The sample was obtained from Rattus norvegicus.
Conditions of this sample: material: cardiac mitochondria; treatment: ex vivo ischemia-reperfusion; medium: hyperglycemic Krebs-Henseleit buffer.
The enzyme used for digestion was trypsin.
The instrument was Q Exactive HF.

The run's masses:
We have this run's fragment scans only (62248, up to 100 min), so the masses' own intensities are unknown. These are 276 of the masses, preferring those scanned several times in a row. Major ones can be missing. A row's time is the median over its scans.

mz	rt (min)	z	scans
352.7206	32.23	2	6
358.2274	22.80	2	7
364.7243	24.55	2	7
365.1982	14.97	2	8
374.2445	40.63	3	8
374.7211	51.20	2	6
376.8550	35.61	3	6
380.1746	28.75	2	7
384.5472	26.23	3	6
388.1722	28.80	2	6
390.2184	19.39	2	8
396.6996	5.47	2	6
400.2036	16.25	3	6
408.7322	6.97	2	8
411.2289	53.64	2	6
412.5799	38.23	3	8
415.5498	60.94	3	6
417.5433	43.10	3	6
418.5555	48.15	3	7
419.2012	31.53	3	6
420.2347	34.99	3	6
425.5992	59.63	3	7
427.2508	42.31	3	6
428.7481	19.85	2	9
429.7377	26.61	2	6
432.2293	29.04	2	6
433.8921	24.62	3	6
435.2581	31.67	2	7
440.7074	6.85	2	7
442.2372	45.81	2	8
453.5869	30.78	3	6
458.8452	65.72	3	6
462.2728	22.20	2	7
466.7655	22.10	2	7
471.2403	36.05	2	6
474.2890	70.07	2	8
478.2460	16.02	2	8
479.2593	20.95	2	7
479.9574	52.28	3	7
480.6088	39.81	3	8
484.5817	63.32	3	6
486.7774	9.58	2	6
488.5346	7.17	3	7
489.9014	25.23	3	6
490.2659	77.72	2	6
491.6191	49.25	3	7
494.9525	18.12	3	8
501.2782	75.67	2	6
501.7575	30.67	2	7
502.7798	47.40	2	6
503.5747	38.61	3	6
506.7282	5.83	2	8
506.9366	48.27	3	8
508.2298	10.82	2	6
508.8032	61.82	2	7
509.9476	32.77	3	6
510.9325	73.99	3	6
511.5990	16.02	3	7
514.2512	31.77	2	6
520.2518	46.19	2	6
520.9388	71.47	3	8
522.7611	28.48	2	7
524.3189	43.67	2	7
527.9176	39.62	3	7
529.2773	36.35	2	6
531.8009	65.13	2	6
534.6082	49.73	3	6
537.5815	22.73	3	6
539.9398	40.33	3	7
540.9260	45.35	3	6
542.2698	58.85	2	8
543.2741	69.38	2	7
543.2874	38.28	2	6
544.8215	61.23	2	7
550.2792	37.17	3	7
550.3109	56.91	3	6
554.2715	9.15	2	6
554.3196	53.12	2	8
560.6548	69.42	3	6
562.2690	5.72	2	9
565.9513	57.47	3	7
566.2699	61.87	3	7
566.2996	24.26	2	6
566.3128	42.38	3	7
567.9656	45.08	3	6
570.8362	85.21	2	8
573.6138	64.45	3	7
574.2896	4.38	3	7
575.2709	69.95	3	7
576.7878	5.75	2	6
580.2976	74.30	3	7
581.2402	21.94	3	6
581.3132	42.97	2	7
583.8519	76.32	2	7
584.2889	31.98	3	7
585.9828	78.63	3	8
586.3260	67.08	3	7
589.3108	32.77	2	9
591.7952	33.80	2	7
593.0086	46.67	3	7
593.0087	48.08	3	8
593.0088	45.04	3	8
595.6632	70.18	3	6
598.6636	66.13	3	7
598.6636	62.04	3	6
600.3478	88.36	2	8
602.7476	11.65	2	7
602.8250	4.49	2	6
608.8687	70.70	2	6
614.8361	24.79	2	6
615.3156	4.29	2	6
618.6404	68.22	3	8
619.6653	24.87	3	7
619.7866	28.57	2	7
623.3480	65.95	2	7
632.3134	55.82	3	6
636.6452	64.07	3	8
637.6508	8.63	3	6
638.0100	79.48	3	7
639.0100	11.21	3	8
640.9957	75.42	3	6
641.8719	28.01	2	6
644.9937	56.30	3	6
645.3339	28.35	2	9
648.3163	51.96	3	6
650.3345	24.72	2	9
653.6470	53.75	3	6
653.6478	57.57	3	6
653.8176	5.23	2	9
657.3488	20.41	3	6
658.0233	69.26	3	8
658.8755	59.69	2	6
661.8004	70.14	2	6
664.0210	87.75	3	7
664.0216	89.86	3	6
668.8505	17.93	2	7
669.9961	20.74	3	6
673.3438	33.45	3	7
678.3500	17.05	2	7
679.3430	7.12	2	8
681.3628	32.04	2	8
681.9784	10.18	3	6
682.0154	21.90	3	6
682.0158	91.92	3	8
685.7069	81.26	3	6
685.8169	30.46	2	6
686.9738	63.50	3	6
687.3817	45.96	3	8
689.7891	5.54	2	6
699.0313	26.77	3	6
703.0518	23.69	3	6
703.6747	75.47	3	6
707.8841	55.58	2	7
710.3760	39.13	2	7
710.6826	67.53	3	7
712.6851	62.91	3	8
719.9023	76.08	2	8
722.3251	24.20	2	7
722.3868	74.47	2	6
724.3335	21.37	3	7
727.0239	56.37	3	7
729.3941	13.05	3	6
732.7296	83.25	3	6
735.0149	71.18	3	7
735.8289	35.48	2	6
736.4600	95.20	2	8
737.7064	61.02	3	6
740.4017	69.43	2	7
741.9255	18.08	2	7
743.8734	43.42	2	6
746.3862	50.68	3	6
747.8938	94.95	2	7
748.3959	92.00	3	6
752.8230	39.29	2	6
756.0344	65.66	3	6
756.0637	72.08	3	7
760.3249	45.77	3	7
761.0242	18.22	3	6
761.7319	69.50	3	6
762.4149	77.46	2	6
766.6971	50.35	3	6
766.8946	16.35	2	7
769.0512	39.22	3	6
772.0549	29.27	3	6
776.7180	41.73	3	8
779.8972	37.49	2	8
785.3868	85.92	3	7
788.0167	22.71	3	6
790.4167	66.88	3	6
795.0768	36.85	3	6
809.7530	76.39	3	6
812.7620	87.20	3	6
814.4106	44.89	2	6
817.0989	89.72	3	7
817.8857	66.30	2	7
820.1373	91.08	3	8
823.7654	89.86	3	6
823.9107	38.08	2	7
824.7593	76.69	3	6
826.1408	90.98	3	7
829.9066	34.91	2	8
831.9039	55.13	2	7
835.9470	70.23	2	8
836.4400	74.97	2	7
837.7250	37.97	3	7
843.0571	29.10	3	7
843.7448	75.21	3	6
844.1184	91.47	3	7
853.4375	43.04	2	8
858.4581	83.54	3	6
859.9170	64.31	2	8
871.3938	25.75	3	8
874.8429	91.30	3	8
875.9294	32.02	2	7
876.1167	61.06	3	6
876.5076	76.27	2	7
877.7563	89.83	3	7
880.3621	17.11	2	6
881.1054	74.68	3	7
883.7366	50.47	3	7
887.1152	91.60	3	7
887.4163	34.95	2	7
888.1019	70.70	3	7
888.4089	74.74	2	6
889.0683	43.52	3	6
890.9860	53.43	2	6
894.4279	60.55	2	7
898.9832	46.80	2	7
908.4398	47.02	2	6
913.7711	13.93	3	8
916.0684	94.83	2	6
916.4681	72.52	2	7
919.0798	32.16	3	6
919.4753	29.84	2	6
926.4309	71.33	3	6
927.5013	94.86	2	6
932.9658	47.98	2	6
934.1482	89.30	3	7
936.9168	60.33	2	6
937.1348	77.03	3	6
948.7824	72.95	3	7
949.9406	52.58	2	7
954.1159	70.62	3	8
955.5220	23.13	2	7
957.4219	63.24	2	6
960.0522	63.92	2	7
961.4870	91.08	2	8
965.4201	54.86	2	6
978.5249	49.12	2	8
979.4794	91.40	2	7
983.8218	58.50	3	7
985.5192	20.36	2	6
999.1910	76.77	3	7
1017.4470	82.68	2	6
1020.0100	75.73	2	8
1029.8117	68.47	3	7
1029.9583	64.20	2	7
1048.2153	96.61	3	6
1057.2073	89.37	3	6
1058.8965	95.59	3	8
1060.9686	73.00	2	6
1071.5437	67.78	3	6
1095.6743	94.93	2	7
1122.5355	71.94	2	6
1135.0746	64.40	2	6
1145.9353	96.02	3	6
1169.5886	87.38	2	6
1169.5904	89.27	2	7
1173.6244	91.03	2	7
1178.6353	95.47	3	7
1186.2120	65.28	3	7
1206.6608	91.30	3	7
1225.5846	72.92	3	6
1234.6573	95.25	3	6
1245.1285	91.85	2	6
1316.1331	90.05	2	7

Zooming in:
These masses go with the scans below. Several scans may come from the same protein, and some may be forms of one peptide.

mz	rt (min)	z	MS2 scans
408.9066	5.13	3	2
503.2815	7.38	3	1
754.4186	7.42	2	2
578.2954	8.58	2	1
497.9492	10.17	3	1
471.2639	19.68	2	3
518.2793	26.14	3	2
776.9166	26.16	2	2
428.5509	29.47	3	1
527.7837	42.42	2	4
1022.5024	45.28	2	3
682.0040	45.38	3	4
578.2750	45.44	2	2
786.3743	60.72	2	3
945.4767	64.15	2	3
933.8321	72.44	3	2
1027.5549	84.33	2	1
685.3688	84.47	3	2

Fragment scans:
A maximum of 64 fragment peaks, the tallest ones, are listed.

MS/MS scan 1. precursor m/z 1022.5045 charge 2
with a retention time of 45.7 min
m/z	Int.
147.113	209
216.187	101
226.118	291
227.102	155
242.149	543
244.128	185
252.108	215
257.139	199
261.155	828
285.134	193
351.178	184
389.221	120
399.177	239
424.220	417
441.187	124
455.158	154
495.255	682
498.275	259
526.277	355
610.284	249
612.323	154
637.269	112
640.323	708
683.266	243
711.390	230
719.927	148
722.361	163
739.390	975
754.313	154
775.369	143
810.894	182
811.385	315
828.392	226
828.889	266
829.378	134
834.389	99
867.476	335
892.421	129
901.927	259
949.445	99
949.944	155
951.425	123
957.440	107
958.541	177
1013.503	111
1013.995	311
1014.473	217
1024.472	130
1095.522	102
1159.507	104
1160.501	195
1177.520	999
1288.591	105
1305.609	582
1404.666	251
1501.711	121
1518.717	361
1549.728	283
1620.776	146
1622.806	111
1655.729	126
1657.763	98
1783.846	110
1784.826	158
Potential peptides:
#1 LQFHNVKPEC(+125.05)LDAYNK, probability 99%
Fragment ions:
147.113	y1
227.102	internal PE
242.149	b2
244.128	y2-NH3
252.108	internal HN
257.139	internal FH-CO
261.155	y2
285.134	internal FH
351.178	internal HNV
389.221	b3
399.177	internal FHN
424.220	y3
455.158	internal PEC(+125.05)
495.255	y4
526.277	b4
610.284	y5
612.323	a5
640.323	b5
683.266	internal PEC(+125.05)LD
711.390	a6
722.361	b6-NH3
739.390	b6
775.369	b12^2
810.894	b13^2
828.392	y13^2
828.889	y13^2 isotope
867.476	b7
892.421	b14^2
901.927	y14^2
949.445	b15^2
949.944	b15^2 isotope
951.425	y7
957.440	y15-NH3^2
1013.503	precursor-H2O^2
1013.995	precursor-NH3^2
1159.507	y9-H2O
1160.501	y9-NH3
1177.520	y9
1288.591	y10-NH3
1305.609	y10
1404.666	y11
1501.711	y12-NH3
1518.717	y12
1549.728	b12
1620.776	b13
1783.846	b14
1784.826	y14-H2O

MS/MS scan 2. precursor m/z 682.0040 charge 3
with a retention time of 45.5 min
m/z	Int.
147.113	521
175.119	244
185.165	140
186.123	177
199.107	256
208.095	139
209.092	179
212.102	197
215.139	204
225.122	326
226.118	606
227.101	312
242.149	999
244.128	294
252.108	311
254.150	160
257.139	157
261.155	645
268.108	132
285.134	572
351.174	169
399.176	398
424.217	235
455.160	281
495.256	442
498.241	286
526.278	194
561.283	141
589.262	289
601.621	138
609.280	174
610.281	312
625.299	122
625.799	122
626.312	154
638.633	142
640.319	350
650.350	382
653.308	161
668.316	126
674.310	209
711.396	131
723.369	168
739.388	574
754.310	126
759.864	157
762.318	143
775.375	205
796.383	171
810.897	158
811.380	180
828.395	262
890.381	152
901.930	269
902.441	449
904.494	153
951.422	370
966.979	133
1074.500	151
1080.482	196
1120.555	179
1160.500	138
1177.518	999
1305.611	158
Same neutral mass as scan 1, in a different charge state and at about the same time. Recurring here: that scan's y3, y4, y5, y7, y9, y10, y13^2 and y14^2.
Potential peptides:
#1 LQFHNVKPEC(+125.05)LDAYNK, probability 99%
Fragment ions:
147.113	y1
199.107	internal PE-CO
209.092	internal PE-H2O
225.122	b2-NH3
227.101	internal PE
242.149	b2
244.128	y2-NH3
252.108	internal HN
257.139	internal FH-CO
261.155	y2
285.134	internal FH
351.174	internal HNV
399.176	internal FHN
424.217	y3
455.160	internal PEC(+125.05)
495.256	y4
526.278	b4
589.262	y9^2
601.621	y14^3
610.281	y5
640.319	b5
653.308	y10^2
711.396	a6
723.369	y6
739.388	b6
754.310	internal PEC(+125.05)LDA
759.864	y12^2
775.375	b12^2
810.897	b13^2
828.395	y13^2
901.930	y14^2
951.422	y7
1160.500	y9-NH3
1177.518	y9
1305.611	y10

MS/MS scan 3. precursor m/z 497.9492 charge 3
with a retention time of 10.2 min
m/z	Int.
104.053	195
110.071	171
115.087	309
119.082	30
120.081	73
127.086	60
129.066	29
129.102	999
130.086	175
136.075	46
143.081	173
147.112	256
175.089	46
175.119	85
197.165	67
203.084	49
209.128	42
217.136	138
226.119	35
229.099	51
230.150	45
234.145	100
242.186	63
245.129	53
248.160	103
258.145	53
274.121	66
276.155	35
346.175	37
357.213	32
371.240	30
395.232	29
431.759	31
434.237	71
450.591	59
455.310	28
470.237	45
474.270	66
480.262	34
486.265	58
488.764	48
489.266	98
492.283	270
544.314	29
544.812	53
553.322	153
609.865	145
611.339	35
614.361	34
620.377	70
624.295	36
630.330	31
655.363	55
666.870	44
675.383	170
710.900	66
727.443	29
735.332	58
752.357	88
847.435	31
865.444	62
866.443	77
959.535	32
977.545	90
Potential peptides:
#1 AAMLKDNKKPFTK, probability 99%
Fragment ions:
104.053	imm(M)
115.087	a2
120.081	imm(F)
129.102	y1-H2O
130.086	y1-NH3
143.081	b2
147.112	y1
175.089	internal AM-CO
203.084	internal AM
230.150	y2-H2O
245.129	internal PF
248.160	y2
274.121	b3
346.175	internal PFT
357.213	internal LKD
371.240	internal NKK
395.232	y3
431.759	y7^2
450.591	y11^3
474.270	y4-H2O
480.262	y8-H2O^2
486.265	internal KDNK
492.283	y4
544.314	y9-H2O^2
544.812	y9-NH3^2
553.322	y9^2
609.865	y10^2
620.377	y5
630.330	b6
666.870	y11-NH3^2
675.383	y11^2
710.900	y12^2
959.535	y8-H2O
977.545	y8
Likely also present: KIQNSFEK, 2+, precursor 497.27. Ions: b2 242.186, y2 276.155, y5 624.295, y6 752.357, b7 847.435, y7 865.444

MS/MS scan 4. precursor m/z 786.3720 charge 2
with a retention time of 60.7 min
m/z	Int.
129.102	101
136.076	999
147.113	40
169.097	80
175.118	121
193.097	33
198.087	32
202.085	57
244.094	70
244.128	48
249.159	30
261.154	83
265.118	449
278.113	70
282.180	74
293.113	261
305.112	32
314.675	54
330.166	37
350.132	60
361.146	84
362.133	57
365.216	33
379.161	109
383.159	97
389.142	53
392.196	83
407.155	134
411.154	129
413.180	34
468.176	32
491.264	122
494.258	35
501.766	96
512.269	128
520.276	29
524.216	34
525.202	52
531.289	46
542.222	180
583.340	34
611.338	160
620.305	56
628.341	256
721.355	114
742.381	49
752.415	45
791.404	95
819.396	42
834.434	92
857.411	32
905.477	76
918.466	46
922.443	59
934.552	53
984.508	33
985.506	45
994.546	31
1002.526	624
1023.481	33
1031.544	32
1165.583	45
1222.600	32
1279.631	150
Potential peptides:
#1 YEGGYPALTEVMNK, probability 99%
Fragment ions:
129.102	y1-H2O
136.076	imm(Y)
147.113	y1
169.097	internal PA
244.094	internal EGG
244.128	y2-NH3
261.154	y2
265.118	a2
278.113	internal GGY
282.180	internal PAL
293.113	b2
330.166	internal TEV
350.132	b3
379.161	a4
389.142	b4-H2O
392.196	y3
407.155	b4
491.264	y4
501.766	y9^2
512.269	internal PALTE
611.338	internal PALTEV
620.305	y5
721.355	y6
834.434	y7
905.477	y8
984.508	y9-H2O
985.506	y9-NH3
1002.526	y9
1165.583	y10
1222.600	y11
1279.631	y12
Likely also present: KDLYANNVLSGGTTMYPGIADR, 3+, precursor 786.06. Ions: y1 175.118, b4 520.276, y5 531.289, y6 628.341, y7 791.404, b7 819.396, b8 918.466, y8 922.443, b9 1031.544

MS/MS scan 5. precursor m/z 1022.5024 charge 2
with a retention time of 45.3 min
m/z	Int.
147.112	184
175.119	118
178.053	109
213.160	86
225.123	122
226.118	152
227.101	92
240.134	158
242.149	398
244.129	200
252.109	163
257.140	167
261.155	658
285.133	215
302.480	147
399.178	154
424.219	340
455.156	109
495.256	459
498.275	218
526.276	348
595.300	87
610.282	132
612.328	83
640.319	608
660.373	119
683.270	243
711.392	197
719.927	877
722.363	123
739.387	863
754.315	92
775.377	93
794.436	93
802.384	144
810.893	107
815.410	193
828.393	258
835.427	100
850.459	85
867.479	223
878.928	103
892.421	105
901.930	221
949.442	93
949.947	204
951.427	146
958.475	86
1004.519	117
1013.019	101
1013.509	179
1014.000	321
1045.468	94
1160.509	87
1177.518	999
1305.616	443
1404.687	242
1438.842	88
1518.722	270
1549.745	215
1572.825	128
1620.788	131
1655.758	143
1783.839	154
The same neutral mass as scan 2, in a different charge state and at about the same time. Recurring here: that scan's y3, y4, y5, y7, y9, y10, y13^2 and y14^2.
Potential peptides:
#1 LQFHNVKPEC(+125.05)LDAYNK, probability 99%
Fragment ions:
147.112	y1
225.123	b2-NH3
227.101	internal PE
242.149	b2
244.129	y2-NH3
252.109	internal HN
257.140	internal FH-CO
261.155	y2
285.133	internal FH
399.178	internal FHN
424.219	y3
455.156	internal PEC(+125.05)
495.256	y4
526.276	b4
610.282	y5
612.328	a5
640.319	b5
683.270	internal PEC(+125.05)LD
711.392	a6
722.363	b6-NH3
739.387	b6
775.377	b12^2
802.384	b13-NH3^2
810.893	b13^2
828.393	y13^2
850.459	b7-NH3
867.479	b7
892.421	b14^2
901.930	y14^2
949.442	b15^2
949.947	b15^2 isotope
951.427	y7
1177.518	y9
1305.616	y10
1404.687	y11
1518.722	y12
1549.745	b12
1620.788	b13
1783.839	b14

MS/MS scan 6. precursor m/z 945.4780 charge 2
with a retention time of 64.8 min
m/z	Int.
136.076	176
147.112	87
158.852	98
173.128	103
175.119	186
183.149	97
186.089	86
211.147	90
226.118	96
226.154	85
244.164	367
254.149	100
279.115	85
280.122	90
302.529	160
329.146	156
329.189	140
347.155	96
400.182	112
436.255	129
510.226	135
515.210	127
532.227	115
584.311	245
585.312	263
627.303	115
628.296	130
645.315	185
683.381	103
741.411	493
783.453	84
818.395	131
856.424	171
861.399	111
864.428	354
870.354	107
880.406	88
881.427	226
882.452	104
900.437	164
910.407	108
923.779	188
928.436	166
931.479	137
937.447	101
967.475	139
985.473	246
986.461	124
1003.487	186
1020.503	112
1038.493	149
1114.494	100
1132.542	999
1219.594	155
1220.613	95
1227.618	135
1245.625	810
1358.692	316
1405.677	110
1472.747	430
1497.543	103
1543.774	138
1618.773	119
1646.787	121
Potential peptides:
#1 ASSTANLIFEDC(+125.05)RIPK, probability 99%
Fragment ions:
147.112	y1
226.154	y2-H2O
244.164	y2
329.146	b4-H2O
347.155	b4
400.182	b5-H2O
515.210	b6-NH3
532.227	b6
627.303	b7-H2O
628.296	b7-NH3
645.315	b7
741.411	y5
856.424	y6
967.475	y7-H2O
985.473	y7
1132.542	y8
1227.618	y9-H2O
1245.625	y9
1358.692	y10
1472.747	y11
1543.774	y12
1618.773	a14
1646.787	b14

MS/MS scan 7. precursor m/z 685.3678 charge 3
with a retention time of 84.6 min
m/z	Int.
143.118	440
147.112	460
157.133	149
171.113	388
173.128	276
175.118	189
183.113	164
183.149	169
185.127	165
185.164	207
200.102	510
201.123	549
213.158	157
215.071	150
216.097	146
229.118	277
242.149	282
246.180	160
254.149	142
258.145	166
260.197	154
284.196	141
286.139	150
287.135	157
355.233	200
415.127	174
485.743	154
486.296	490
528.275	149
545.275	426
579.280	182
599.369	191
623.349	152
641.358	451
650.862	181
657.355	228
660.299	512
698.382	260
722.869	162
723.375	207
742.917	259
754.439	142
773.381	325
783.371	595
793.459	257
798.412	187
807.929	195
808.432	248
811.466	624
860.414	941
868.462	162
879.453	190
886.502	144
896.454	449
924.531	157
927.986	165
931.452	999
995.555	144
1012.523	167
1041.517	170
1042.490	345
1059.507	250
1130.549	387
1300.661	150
Potential peptides:
#1 IGIASQALGIAQASLDC(+125.05)AVK, probability 99%
Fragment ions:
143.118	a2
147.112	y1
157.133	internal IA-CO
171.113	b2
173.128	internal SL-CO
183.113	internal SL-H2O
185.127	internal IA
200.102	internal QA
201.123	internal SL
216.097	internal SQ
229.118	internal LD
242.149	internal GIA
246.180	y2
284.196	b3
287.135	internal ASQ
355.233	b4
415.127	internal DC(+125.05)A
545.275	y4
623.349	b7-H2O
641.358	b7
660.299	y5
754.439	b8
773.381	y6
793.459	b9-H2O
798.412	y15-NH3^2
811.466	b9
860.414	y7
931.452	y8
1042.490	y9-NH3
1059.507	y9
1130.549	y10
1300.661	y12

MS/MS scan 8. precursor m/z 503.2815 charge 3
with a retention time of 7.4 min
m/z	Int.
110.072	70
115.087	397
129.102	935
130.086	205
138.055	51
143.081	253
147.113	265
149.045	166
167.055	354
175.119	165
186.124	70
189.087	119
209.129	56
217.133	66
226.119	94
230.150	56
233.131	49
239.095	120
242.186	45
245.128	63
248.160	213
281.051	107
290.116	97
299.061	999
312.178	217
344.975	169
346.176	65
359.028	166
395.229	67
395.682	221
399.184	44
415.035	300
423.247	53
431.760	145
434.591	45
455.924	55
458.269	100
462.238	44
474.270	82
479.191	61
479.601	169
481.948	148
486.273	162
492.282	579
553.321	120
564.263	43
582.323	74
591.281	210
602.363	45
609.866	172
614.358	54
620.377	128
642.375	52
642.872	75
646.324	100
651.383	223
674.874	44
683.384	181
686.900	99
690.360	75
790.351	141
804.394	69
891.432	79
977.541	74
Against scan 3, this peptide measures about 16.00 Da heavier. Recurring here: that scan's y2, y3, y4, y5, y7^2, y8, y9^2 and y10^2. Moved by the same mass, divided by the ion's charge: that scan's b3 to 290.116, b6 to 646.324, y11^2 to 683.384, y11^3 to 455.924.
Potential peptides:
#1 AAM(+15.99)LKDNKKPFTK, probability 99%
Fragment ions:
115.087	a2
129.102	y1-H2O
130.086	y1-NH3
143.081	b2
147.113	y1
226.119	b3-CH4SO
230.150	y2-H2O
248.160	y2
290.116	b3
346.176	internal PFT
395.229	y3
423.247	y7-NH3^2
431.760	y7^2
455.924	y11^3
474.270	y4-H2O
479.601	y12^3
481.948	precursor-CH4SO^3
492.282	y4
553.321	y9^2
582.323	b6-CH4SO
602.363	y5-H2O
609.866	y10^2
620.377	y5
646.324	b6
651.383	y11-CH4SO^2
674.874	y11-NH3^2
683.384	y11^2
977.541	y8

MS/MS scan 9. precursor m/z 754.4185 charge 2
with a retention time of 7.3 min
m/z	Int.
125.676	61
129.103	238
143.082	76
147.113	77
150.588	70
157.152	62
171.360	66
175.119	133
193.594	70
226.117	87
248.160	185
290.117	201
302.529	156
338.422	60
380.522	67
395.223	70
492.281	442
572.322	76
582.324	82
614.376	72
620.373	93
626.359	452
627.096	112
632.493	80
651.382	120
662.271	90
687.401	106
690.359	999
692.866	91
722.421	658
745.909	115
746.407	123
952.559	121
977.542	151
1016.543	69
Same neutral mass as scan 8, in a different charge state and at about the same time. Recurring here: scan 8's b2, b3, y1, y2, y3, y4, y5 and y8.
Potential peptides:
#1 AAM(+15.99)LKDNKKPFTK, probability 99%
Fragment ions:
129.103	y1-H2O
143.082	b2
147.113	y1
226.117	b3-CH4SO
248.160	y2
290.117	b3
395.223	y3
492.281	y4
582.324	b6-CH4SO
620.373	y5
722.421	precursor-CH4SO^2
745.909	precursor-NH3^2
746.407	precursor-NH3^2 isotope
952.559	b9-CH4SO
977.542	y8
1016.543	b9

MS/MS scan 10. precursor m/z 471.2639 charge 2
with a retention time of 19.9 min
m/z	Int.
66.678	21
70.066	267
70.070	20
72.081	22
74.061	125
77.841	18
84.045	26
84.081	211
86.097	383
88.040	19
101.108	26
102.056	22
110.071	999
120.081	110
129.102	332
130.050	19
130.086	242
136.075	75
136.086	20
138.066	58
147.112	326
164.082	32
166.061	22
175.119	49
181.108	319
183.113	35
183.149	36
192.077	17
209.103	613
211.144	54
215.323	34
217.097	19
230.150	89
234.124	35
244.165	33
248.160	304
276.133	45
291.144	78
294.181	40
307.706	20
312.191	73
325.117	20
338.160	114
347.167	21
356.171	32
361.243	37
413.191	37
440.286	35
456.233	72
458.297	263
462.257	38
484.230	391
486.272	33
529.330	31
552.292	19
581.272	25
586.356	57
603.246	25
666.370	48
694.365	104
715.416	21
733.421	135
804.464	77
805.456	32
Potential peptides:
#1 HAFGAPLTK, probability 99%
Fragment ions:
70.066	imm(P)
74.061	imm(T)
84.081	imm(K-NH3)
86.097	imm(L/I)
101.108	imm(K)
110.071	imm(H)
120.081	imm(F)
129.102	y1-H2O
130.086	y1-NH3
147.112	y1
181.108	a2
183.149	internal PL-CO
209.103	b2
211.144	internal PL
230.150	y2-H2O
248.160	y2
276.133	internal AFG
291.144	b6^2
294.181	internal PLT-H2O
312.191	internal PLT
338.160	b3-H2O
356.171	b3
361.243	y3
413.191	b4
440.286	y4-H2O
456.233	a5
458.297	y4
462.257	precursor-H2O^2
484.230	b5
529.330	y5
586.356	y6
666.370	a7
694.365	b7
715.416	y7-H2O
733.421	y7
804.464	y8

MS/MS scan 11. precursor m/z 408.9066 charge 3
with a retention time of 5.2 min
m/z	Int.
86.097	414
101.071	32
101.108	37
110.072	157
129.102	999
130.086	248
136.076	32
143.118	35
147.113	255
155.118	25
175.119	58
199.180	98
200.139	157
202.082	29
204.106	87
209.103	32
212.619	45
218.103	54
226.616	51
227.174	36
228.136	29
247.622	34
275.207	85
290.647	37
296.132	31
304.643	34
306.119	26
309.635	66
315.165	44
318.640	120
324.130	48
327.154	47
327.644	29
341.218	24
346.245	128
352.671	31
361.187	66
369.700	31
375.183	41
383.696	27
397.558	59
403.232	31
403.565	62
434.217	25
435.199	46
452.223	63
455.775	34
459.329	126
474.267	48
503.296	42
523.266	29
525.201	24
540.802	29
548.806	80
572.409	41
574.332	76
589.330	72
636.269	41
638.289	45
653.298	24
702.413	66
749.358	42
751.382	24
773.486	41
Potential peptides:
#1 KDAHSNLLAKK, probability 99%
Fragment ions:
86.097	imm(L/I)
101.108	a1
110.072	imm(H)
129.102	y1-H2O
130.086	y1-NH3
147.113	y1
199.180	internal LL-CO
200.139	internal AK
202.082	internal SN
209.103	internal AH
218.103	b4-NH3^2
226.616	b4^2
227.174	internal LL
275.207	y2
296.132	internal AHS
315.165	b3
318.640	b6-NH3^2
324.130	internal DAH
327.154	b6^2
341.218	internal NLL
346.245	y3
375.183	b7-NH3^2
383.696	b7^2
403.232	precursor-NH3^3
434.217	b4-H2O
435.199	b4-NH3
452.223	b4
455.775	y8^2
459.329	y4
548.806	y10^2
572.409	y5
636.269	b6-NH3
653.298	b6
749.358	b7-NH3
773.486	y7

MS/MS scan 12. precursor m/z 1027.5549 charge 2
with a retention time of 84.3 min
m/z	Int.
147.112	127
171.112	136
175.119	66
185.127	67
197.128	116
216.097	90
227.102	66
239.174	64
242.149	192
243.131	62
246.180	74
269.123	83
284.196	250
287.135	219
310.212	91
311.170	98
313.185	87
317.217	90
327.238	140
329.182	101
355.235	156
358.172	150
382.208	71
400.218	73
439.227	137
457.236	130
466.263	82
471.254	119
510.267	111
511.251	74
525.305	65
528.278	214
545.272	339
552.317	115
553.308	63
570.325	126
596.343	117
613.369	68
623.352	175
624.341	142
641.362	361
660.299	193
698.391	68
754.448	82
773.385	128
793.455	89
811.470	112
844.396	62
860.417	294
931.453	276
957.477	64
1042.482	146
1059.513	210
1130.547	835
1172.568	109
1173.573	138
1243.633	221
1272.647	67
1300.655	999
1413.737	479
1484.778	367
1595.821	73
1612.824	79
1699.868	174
The same neutral mass as scan 7, in a different charge state and at about the same time. The peaks in common include scan 7's y4, y5, y6, y7, y8, y9, y10 and y12.
Potential peptides:
#1 IGIASQALGIAQASLDC(+125.05)AVK, probability 99%
Fragment ions:
147.112	y1
171.112	b2
185.127	internal IA
216.097	internal SQ
242.149	internal GIA
246.180	y2
269.123	internal ASQ-H2O
284.196	b3
287.135	internal ASQ
313.185	internal QAL
317.217	y3
327.238	a4
329.182	internal GIAS
355.235	b4
358.172	internal ASQA
400.218	internal IASQ
545.272	y4
552.317	b6-H2O
570.325	b6
613.369	a7
623.352	b7-H2O
641.362	b7
660.299	y5
754.448	b8
773.385	y6
793.455	b9-H2O
811.470	b9
860.417	y7
931.453	y8
1042.482	y9-NH3
1059.513	y9
1130.547	y10
1243.633	y11
1300.655	y12
1413.737	y13
1484.778	y14
1612.824	y15
1699.868	y16

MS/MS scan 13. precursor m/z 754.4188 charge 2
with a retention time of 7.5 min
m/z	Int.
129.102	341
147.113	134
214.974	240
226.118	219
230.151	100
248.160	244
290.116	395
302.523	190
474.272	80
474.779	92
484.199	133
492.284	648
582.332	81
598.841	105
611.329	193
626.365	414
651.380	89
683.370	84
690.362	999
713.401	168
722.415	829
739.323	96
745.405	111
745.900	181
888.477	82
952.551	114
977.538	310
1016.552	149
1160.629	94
Same neutral mass as scan 8, at another charge and at about the same time. The peaks in common include scan 8's b3, y1, y2, y4, y8 and y11^2.
Potential peptides:
#1 AAM(+15.99)LKDNKKPFTK, probability 99%
Fragment ions:
129.102	y1-H2O
147.113	y1
226.118	b3-CH4SO
230.151	y2-H2O
248.160	y2
290.116	b3
474.272	y4-H2O
492.284	y4
651.380	y11-CH4SO^2
683.370	y11^2
722.415	precursor-CH4SO^2
745.405	precursor-H2O^2
745.900	precursor-NH3^2
952.551	b9-CH4SO
977.538	y8
1016.552	b9

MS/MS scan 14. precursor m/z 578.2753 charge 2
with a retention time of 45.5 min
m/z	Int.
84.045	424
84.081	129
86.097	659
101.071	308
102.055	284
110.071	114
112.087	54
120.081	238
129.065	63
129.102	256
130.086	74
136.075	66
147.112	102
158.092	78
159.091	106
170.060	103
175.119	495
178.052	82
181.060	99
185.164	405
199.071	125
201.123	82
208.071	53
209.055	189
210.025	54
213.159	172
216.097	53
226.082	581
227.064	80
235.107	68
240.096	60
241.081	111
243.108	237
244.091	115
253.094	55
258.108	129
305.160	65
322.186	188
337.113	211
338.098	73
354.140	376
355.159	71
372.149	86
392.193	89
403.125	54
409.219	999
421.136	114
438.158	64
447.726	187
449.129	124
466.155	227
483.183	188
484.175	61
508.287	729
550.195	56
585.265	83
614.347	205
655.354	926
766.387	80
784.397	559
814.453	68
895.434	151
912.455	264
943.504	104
Potential peptides:
#1 ENQEFVSFR, probability 99%
Fragment ions:
84.045	imm(E-H2O)
101.071	imm(Q)
102.055	a1
112.087	imm(R-NH3)
120.081	imm(F)
158.092	y1-NH3
175.119	y1
216.097	a2
226.082	b2-H2O
227.064	b2-NH3
235.107	internal SF
240.096	internal QE-H2O
243.108	internal NQ
244.091	b2
258.108	internal QE
305.160	y2-NH3
322.186	y2
354.140	b3-H2O
372.149	b3
392.193	y3-NH3
409.219	y3
447.726	y7-H2O^2
483.183	b4-H2O
508.287	y4
655.354	y5
766.387	y6-H2O
784.397	y6
895.434	y7-NH3
912.455	y7

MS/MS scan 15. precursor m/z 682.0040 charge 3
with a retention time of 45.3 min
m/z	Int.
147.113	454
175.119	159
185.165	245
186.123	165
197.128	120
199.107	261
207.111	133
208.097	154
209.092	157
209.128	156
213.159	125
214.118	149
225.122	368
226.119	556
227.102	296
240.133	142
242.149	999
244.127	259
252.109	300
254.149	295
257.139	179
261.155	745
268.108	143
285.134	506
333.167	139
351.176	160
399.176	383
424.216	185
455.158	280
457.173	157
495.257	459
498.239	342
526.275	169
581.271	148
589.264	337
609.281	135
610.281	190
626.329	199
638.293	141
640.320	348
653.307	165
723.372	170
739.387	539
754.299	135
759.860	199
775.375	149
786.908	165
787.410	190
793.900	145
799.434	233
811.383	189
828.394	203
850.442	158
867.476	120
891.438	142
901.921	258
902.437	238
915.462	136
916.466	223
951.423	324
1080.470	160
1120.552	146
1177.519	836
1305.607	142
The same precursor as scan 2 and at about the same time. Shared peaks include scan 2's y7, y9, y9^2, y10, y10^2, y12^2, y13^2 and y14^2.
Potential peptides:
#1 LQFHNVKPEC(+125.05)LDAYNK, probability 99%
Fragment ions:
147.113	y1
186.123	internal NV-CO
199.107	internal PE-CO
209.092	internal PE-H2O
214.118	internal NV
225.122	b2-NH3
227.102	internal PE
242.149	b2
244.127	y2-NH3
252.109	internal HN
257.139	internal FH-CO
261.155	y2
285.134	internal FH
351.176	internal HNV
399.176	internal FHN
424.216	y3
455.158	internal PEC(+125.05)
457.173	internal C(+125.05)LD
495.257	y4
526.275	b4
589.264	y9^2
610.281	y5
640.320	b5
653.307	y10^2
723.372	y6
739.387	b6
759.860	y12^2
775.375	b12^2
828.394	y13^2
850.442	b7-NH3
867.476	b7
901.921	y14^2
951.423	y7
1080.470	y8
1177.519	y9
1305.607	y10

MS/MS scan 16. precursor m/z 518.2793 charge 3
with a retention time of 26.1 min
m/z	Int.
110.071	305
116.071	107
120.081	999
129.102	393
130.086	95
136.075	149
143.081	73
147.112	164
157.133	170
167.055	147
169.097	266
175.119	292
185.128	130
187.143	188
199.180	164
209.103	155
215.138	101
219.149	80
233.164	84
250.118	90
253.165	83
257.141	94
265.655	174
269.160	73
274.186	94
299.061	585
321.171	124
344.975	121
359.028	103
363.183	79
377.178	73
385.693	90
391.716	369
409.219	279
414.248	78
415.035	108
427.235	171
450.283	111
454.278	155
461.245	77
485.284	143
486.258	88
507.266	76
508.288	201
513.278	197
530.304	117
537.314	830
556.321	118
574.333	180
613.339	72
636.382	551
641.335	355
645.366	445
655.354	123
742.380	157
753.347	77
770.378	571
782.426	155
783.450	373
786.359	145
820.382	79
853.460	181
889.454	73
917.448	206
Potential peptides:
#1 LRENQEFVSFRK, probability 99%
Fragment ions:
120.081	imm(F)
129.102	y1-H2O
130.086	y1-NH3
147.112	y1
253.165	b2-NH3
257.141	b4^2
269.160	y4^2
321.171	b5^2
377.178	b6-NH3^2
385.693	b6^2
450.283	y3
485.284	a4
513.278	b4
537.314	y4
613.339	a5
636.382	y5
641.335	b5
742.380	a6
753.347	b6-NH3
770.378	b6
783.450	y6
889.454	a7
917.448	b7

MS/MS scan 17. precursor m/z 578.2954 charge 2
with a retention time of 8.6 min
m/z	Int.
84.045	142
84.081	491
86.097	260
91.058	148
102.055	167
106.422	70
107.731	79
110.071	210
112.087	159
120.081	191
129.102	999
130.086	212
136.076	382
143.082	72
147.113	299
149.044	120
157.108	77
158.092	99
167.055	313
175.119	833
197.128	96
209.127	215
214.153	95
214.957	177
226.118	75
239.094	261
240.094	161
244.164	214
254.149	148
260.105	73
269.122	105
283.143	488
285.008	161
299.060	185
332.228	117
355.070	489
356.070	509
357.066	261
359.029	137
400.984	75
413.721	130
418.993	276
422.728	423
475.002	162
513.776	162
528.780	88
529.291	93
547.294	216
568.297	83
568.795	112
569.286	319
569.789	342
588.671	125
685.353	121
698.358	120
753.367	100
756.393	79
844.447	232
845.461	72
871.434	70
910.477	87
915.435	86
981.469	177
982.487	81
Potential peptides: no reliable match

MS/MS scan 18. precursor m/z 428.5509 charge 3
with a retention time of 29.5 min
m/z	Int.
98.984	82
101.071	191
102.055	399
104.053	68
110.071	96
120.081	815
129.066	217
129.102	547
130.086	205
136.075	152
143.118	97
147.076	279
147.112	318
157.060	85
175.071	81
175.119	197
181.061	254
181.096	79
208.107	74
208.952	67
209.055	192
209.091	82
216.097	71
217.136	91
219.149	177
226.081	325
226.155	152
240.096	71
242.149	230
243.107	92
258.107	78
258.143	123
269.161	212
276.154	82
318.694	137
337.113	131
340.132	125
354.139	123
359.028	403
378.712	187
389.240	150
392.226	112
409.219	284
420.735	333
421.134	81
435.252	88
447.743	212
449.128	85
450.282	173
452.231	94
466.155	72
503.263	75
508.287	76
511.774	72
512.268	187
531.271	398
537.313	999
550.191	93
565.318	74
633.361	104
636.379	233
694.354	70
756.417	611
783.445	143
Against scan 14, this peptide measures about 128.09 Da heavier. Shifted by that mass: scan 14's y2 to 450.282 (y3 here), y3 to 537.313 (y4 here), y4 to 636.379 (y5 here), y5 to 783.445 (y6 here).
Potential peptides:
#1 ENQEFVSFRK, probability 99%
Fragment ions:
101.071	imm(Q)
102.055	a1
120.081	imm(F)
129.102	y1-H2O
130.086	y1-NH3
147.112	y1
216.097	a2
226.081	b2-H2O
269.161	y4^2
318.694	y5^2
354.139	b3-H2O
392.226	y6^2
447.743	y7-H2O^2
450.282	y3
511.774	y8-H2O^2
512.268	y8-NH3^2
537.313	y4
636.379	y5
783.445	y6

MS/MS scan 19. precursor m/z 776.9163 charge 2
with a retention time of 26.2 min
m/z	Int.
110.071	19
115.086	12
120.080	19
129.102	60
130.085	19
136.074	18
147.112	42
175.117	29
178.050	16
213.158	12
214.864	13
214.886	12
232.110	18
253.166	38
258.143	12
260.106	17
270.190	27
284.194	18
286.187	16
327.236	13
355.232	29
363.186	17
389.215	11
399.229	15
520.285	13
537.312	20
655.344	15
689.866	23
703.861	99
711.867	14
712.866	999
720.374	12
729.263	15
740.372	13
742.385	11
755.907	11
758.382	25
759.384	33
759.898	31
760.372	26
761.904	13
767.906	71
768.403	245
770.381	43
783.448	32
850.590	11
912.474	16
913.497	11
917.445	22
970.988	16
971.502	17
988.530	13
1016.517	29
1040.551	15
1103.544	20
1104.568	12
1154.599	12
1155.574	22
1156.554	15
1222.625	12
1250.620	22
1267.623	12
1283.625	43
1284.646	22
Same neutral mass as scan 16, in a different charge state and at about the same time. The peaks in common include that scan's b6, b7, y1, y4 and y6.
Potential peptides:
#1 LRENQEFVSFRK, probability 99%
Fragment ions:
120.080	imm(F)
129.102	y1-H2O
130.085	y1-NH3
147.112	y1
253.166	b2-NH3
270.190	b2
286.187	y2-NH3
399.229	b3
520.285	y4-NH3
537.312	y4
703.861	b11^2
711.867	y11-NH3^2
720.374	y11^2
742.385	a6
767.906	precursor-H2O^2
768.403	precursor-NH3^2
770.381	b6
783.448	y6
917.445	b7
1016.517	b8
1040.551	y8
1103.544	b9
1154.599	y9
1222.625	a10
1250.620	b10
1283.625	y10

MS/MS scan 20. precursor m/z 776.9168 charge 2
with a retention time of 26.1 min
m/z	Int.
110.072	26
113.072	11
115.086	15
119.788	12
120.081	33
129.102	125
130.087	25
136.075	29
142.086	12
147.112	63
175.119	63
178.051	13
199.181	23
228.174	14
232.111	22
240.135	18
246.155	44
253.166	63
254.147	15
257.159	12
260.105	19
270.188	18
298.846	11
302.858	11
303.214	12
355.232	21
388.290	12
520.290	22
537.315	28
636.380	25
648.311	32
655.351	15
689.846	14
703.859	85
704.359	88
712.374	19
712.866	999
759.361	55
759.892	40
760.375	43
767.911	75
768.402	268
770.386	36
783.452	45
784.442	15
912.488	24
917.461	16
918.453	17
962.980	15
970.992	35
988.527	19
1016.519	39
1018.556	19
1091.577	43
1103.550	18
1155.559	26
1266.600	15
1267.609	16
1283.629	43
The same precursor as scan 19 and at about the same time. Shared peaks include scan 19's b7, b8, b9, b11^2, y1, y4, y6 and y10.
Potential peptides:
#1 LRENQEFVSFRK, probability 99%
Fragment ions:
120.081	imm(F)
129.102	y1-H2O
130.087	y1-NH3
147.112	y1
253.166	b2-NH3
270.188	b2
303.214	y2
520.290	y4-NH3
537.315	y4
636.380	y5
703.859	b11^2
704.359	b11^2 isotope
767.911	precursor-H2O^2
768.402	precursor-NH3^2
770.386	b6
783.452	y6
912.488	y7
917.461	b7
1016.519	b8
1103.550	b9
1266.600	y10-NH3
1267.609	y10-NH3 isotope
1283.629	y10

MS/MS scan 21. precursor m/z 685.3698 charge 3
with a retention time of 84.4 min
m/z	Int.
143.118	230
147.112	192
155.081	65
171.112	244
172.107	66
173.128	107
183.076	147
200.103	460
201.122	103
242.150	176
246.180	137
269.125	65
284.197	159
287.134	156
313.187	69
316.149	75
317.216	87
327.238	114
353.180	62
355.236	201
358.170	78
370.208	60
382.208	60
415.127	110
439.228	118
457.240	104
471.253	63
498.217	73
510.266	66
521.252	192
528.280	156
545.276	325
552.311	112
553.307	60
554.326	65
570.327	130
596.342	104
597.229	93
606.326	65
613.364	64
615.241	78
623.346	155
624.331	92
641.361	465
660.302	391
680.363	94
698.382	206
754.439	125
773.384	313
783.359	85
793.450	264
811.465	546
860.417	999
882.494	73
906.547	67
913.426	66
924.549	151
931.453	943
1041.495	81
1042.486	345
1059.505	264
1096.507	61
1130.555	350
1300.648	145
Same precursor as scan 7 and at about the same time. The peaks in common include that scan's y4, y5, y6, y7, y8, y9, y10 and y12.
Potential peptides:
#1 IGIASQALGIAQASLDC(+125.05)AVK, probability 99%
Fragment ions:
143.118	a2
147.112	y1
171.112	b2
172.107	internal QA-CO
173.128	internal SL-CO
200.103	internal QA
201.122	internal SL
242.150	internal GIA
246.180	y2
269.125	internal ASQ-H2O
284.197	b3
287.134	internal ASQ
313.187	internal QAL
316.149	internal SLD
317.216	y3
327.238	a4
355.236	b4
358.170	internal ASQA
370.208	internal QALG
415.127	internal DC(+125.05)A
521.252	y9-H2O^2
545.276	y4
552.311	b6-H2O
570.327	b6
613.364	a7
623.346	b7-H2O
624.331	b7-NH3
641.361	b7
660.302	y5
754.439	b8
773.384	y6
793.450	b9-H2O
811.465	b9
860.417	y7
906.547	b10-H2O
924.549	b10
931.453	y8
1041.495	y9-H2O
1042.486	y9-NH3
1059.505	y9
1130.555	y10
1300.648	y12

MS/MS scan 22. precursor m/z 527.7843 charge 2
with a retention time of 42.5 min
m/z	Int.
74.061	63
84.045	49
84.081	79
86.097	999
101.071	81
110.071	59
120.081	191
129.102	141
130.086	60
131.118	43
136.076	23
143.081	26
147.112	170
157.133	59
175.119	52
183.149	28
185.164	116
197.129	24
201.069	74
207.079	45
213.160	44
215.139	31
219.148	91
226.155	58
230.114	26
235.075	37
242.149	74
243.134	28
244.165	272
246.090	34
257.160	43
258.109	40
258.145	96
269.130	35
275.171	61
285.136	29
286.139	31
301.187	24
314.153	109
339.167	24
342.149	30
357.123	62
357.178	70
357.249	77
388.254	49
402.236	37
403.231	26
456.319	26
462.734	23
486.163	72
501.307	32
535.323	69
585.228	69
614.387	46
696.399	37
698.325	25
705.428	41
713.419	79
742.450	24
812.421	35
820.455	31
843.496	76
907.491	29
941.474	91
Potential peptides:
#1 IC(+125.05)QEVLPK, probability 99%
Fragment ions:
84.045	imm(E-H2O)
84.081	imm(K-NH3)
86.097	imm(L/I)
101.071	imm(Q)
129.102	y1-H2O
130.086	y1-NH3
147.112	y1
185.164	internal VL-CO
213.160	internal VL
226.155	y2-H2O
230.114	internal QE-CO
244.165	y2
258.109	internal QE
314.153	a2
339.167	internal QEV-H2O
342.149	b2
357.123	internal C(+125.05)Q
357.178	internal QEV
357.249	y3
456.319	y4
462.734	y7-NH3^2
486.163	internal C(+125.05)QE
696.399	y6-NH3
698.325	b5
713.419	y6
941.474	y7
Likely also present: M(+15.99)SDGLFLQK, 2+, precursor 527.76. Ions: b2 235.075, y2 275.171, y3 388.254, y4 535.323, y6 705.428, y7 820.455, y8 907.491

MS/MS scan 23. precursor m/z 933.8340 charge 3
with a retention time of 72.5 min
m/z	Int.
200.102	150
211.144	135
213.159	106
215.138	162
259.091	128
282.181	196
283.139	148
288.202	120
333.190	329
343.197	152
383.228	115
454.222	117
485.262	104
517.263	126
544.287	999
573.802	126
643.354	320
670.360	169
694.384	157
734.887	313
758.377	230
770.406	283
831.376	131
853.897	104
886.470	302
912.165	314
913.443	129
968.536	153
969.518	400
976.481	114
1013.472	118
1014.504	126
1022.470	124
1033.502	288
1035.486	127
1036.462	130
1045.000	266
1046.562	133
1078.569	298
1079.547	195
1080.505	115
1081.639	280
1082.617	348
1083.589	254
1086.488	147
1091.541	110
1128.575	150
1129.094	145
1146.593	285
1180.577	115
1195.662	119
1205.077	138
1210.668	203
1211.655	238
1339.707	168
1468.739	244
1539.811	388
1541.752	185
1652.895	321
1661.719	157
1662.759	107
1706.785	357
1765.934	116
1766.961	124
Potential peptides: none found

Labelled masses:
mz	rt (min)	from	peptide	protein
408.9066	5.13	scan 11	KDAHSNLLAKK	Nipsnap2
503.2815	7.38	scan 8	AAM(+15.99)LKDNKKPFTK	Acads
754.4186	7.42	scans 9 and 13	AAM(+15.99)LKDNKKPFTK	Acads
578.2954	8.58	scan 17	unassigned	-
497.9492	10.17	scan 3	AAMLKDNKKPFTK	Acads
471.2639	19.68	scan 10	HAFGAPLTK	Acads
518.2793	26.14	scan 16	LRENQEFVSFRK	Nipsnap2
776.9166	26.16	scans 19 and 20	LRENQEFVSFRK	Nipsnap2
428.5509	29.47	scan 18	ENQEFVSFRK	Nipsnap2
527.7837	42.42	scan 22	IC(+125.05)QEVLPK	Nipsnap2
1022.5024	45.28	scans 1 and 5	LQFHNVKPEC(+125.05)LDAYNK	Nipsnap2
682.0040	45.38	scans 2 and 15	LQFHNVKPEC(+125.05)LDAYNK	Nipsnap2
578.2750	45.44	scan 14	ENQEFVSFR	Nipsnap2
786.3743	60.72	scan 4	YEGGYPALTEVMNK	Nipsnap2
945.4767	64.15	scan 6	ASSTANLIFEDC(+125.05)RIPK	Acads
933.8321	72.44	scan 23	unassigned	-
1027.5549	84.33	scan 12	IGIASQALGIAQASLDC(+125.05)AVK	Acads
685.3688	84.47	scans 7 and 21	IGIASQALGIAQASLDC(+125.05)AVK	Acads

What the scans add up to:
- Scans 1, 2, 4, 5, 11, 14, 15, 16, 18, 19, 20 and 22: 7 peptides of Glioblastoma amplified sequence (Nipsnap2, Q5RK08). These scans cover residues 53-63, 71-94 and 125-150 of its 281 residues.
- Scans 3, 6, 7, 8, 9, 10, 12, 13 and 21: 4 peptides of Short-chain specific acyl-CoA dehydrogenase, mitochondrial (Acads, P15651). These scans cover residues 235-250, 273-292, 298-306 and 331-343 of its 412 residues.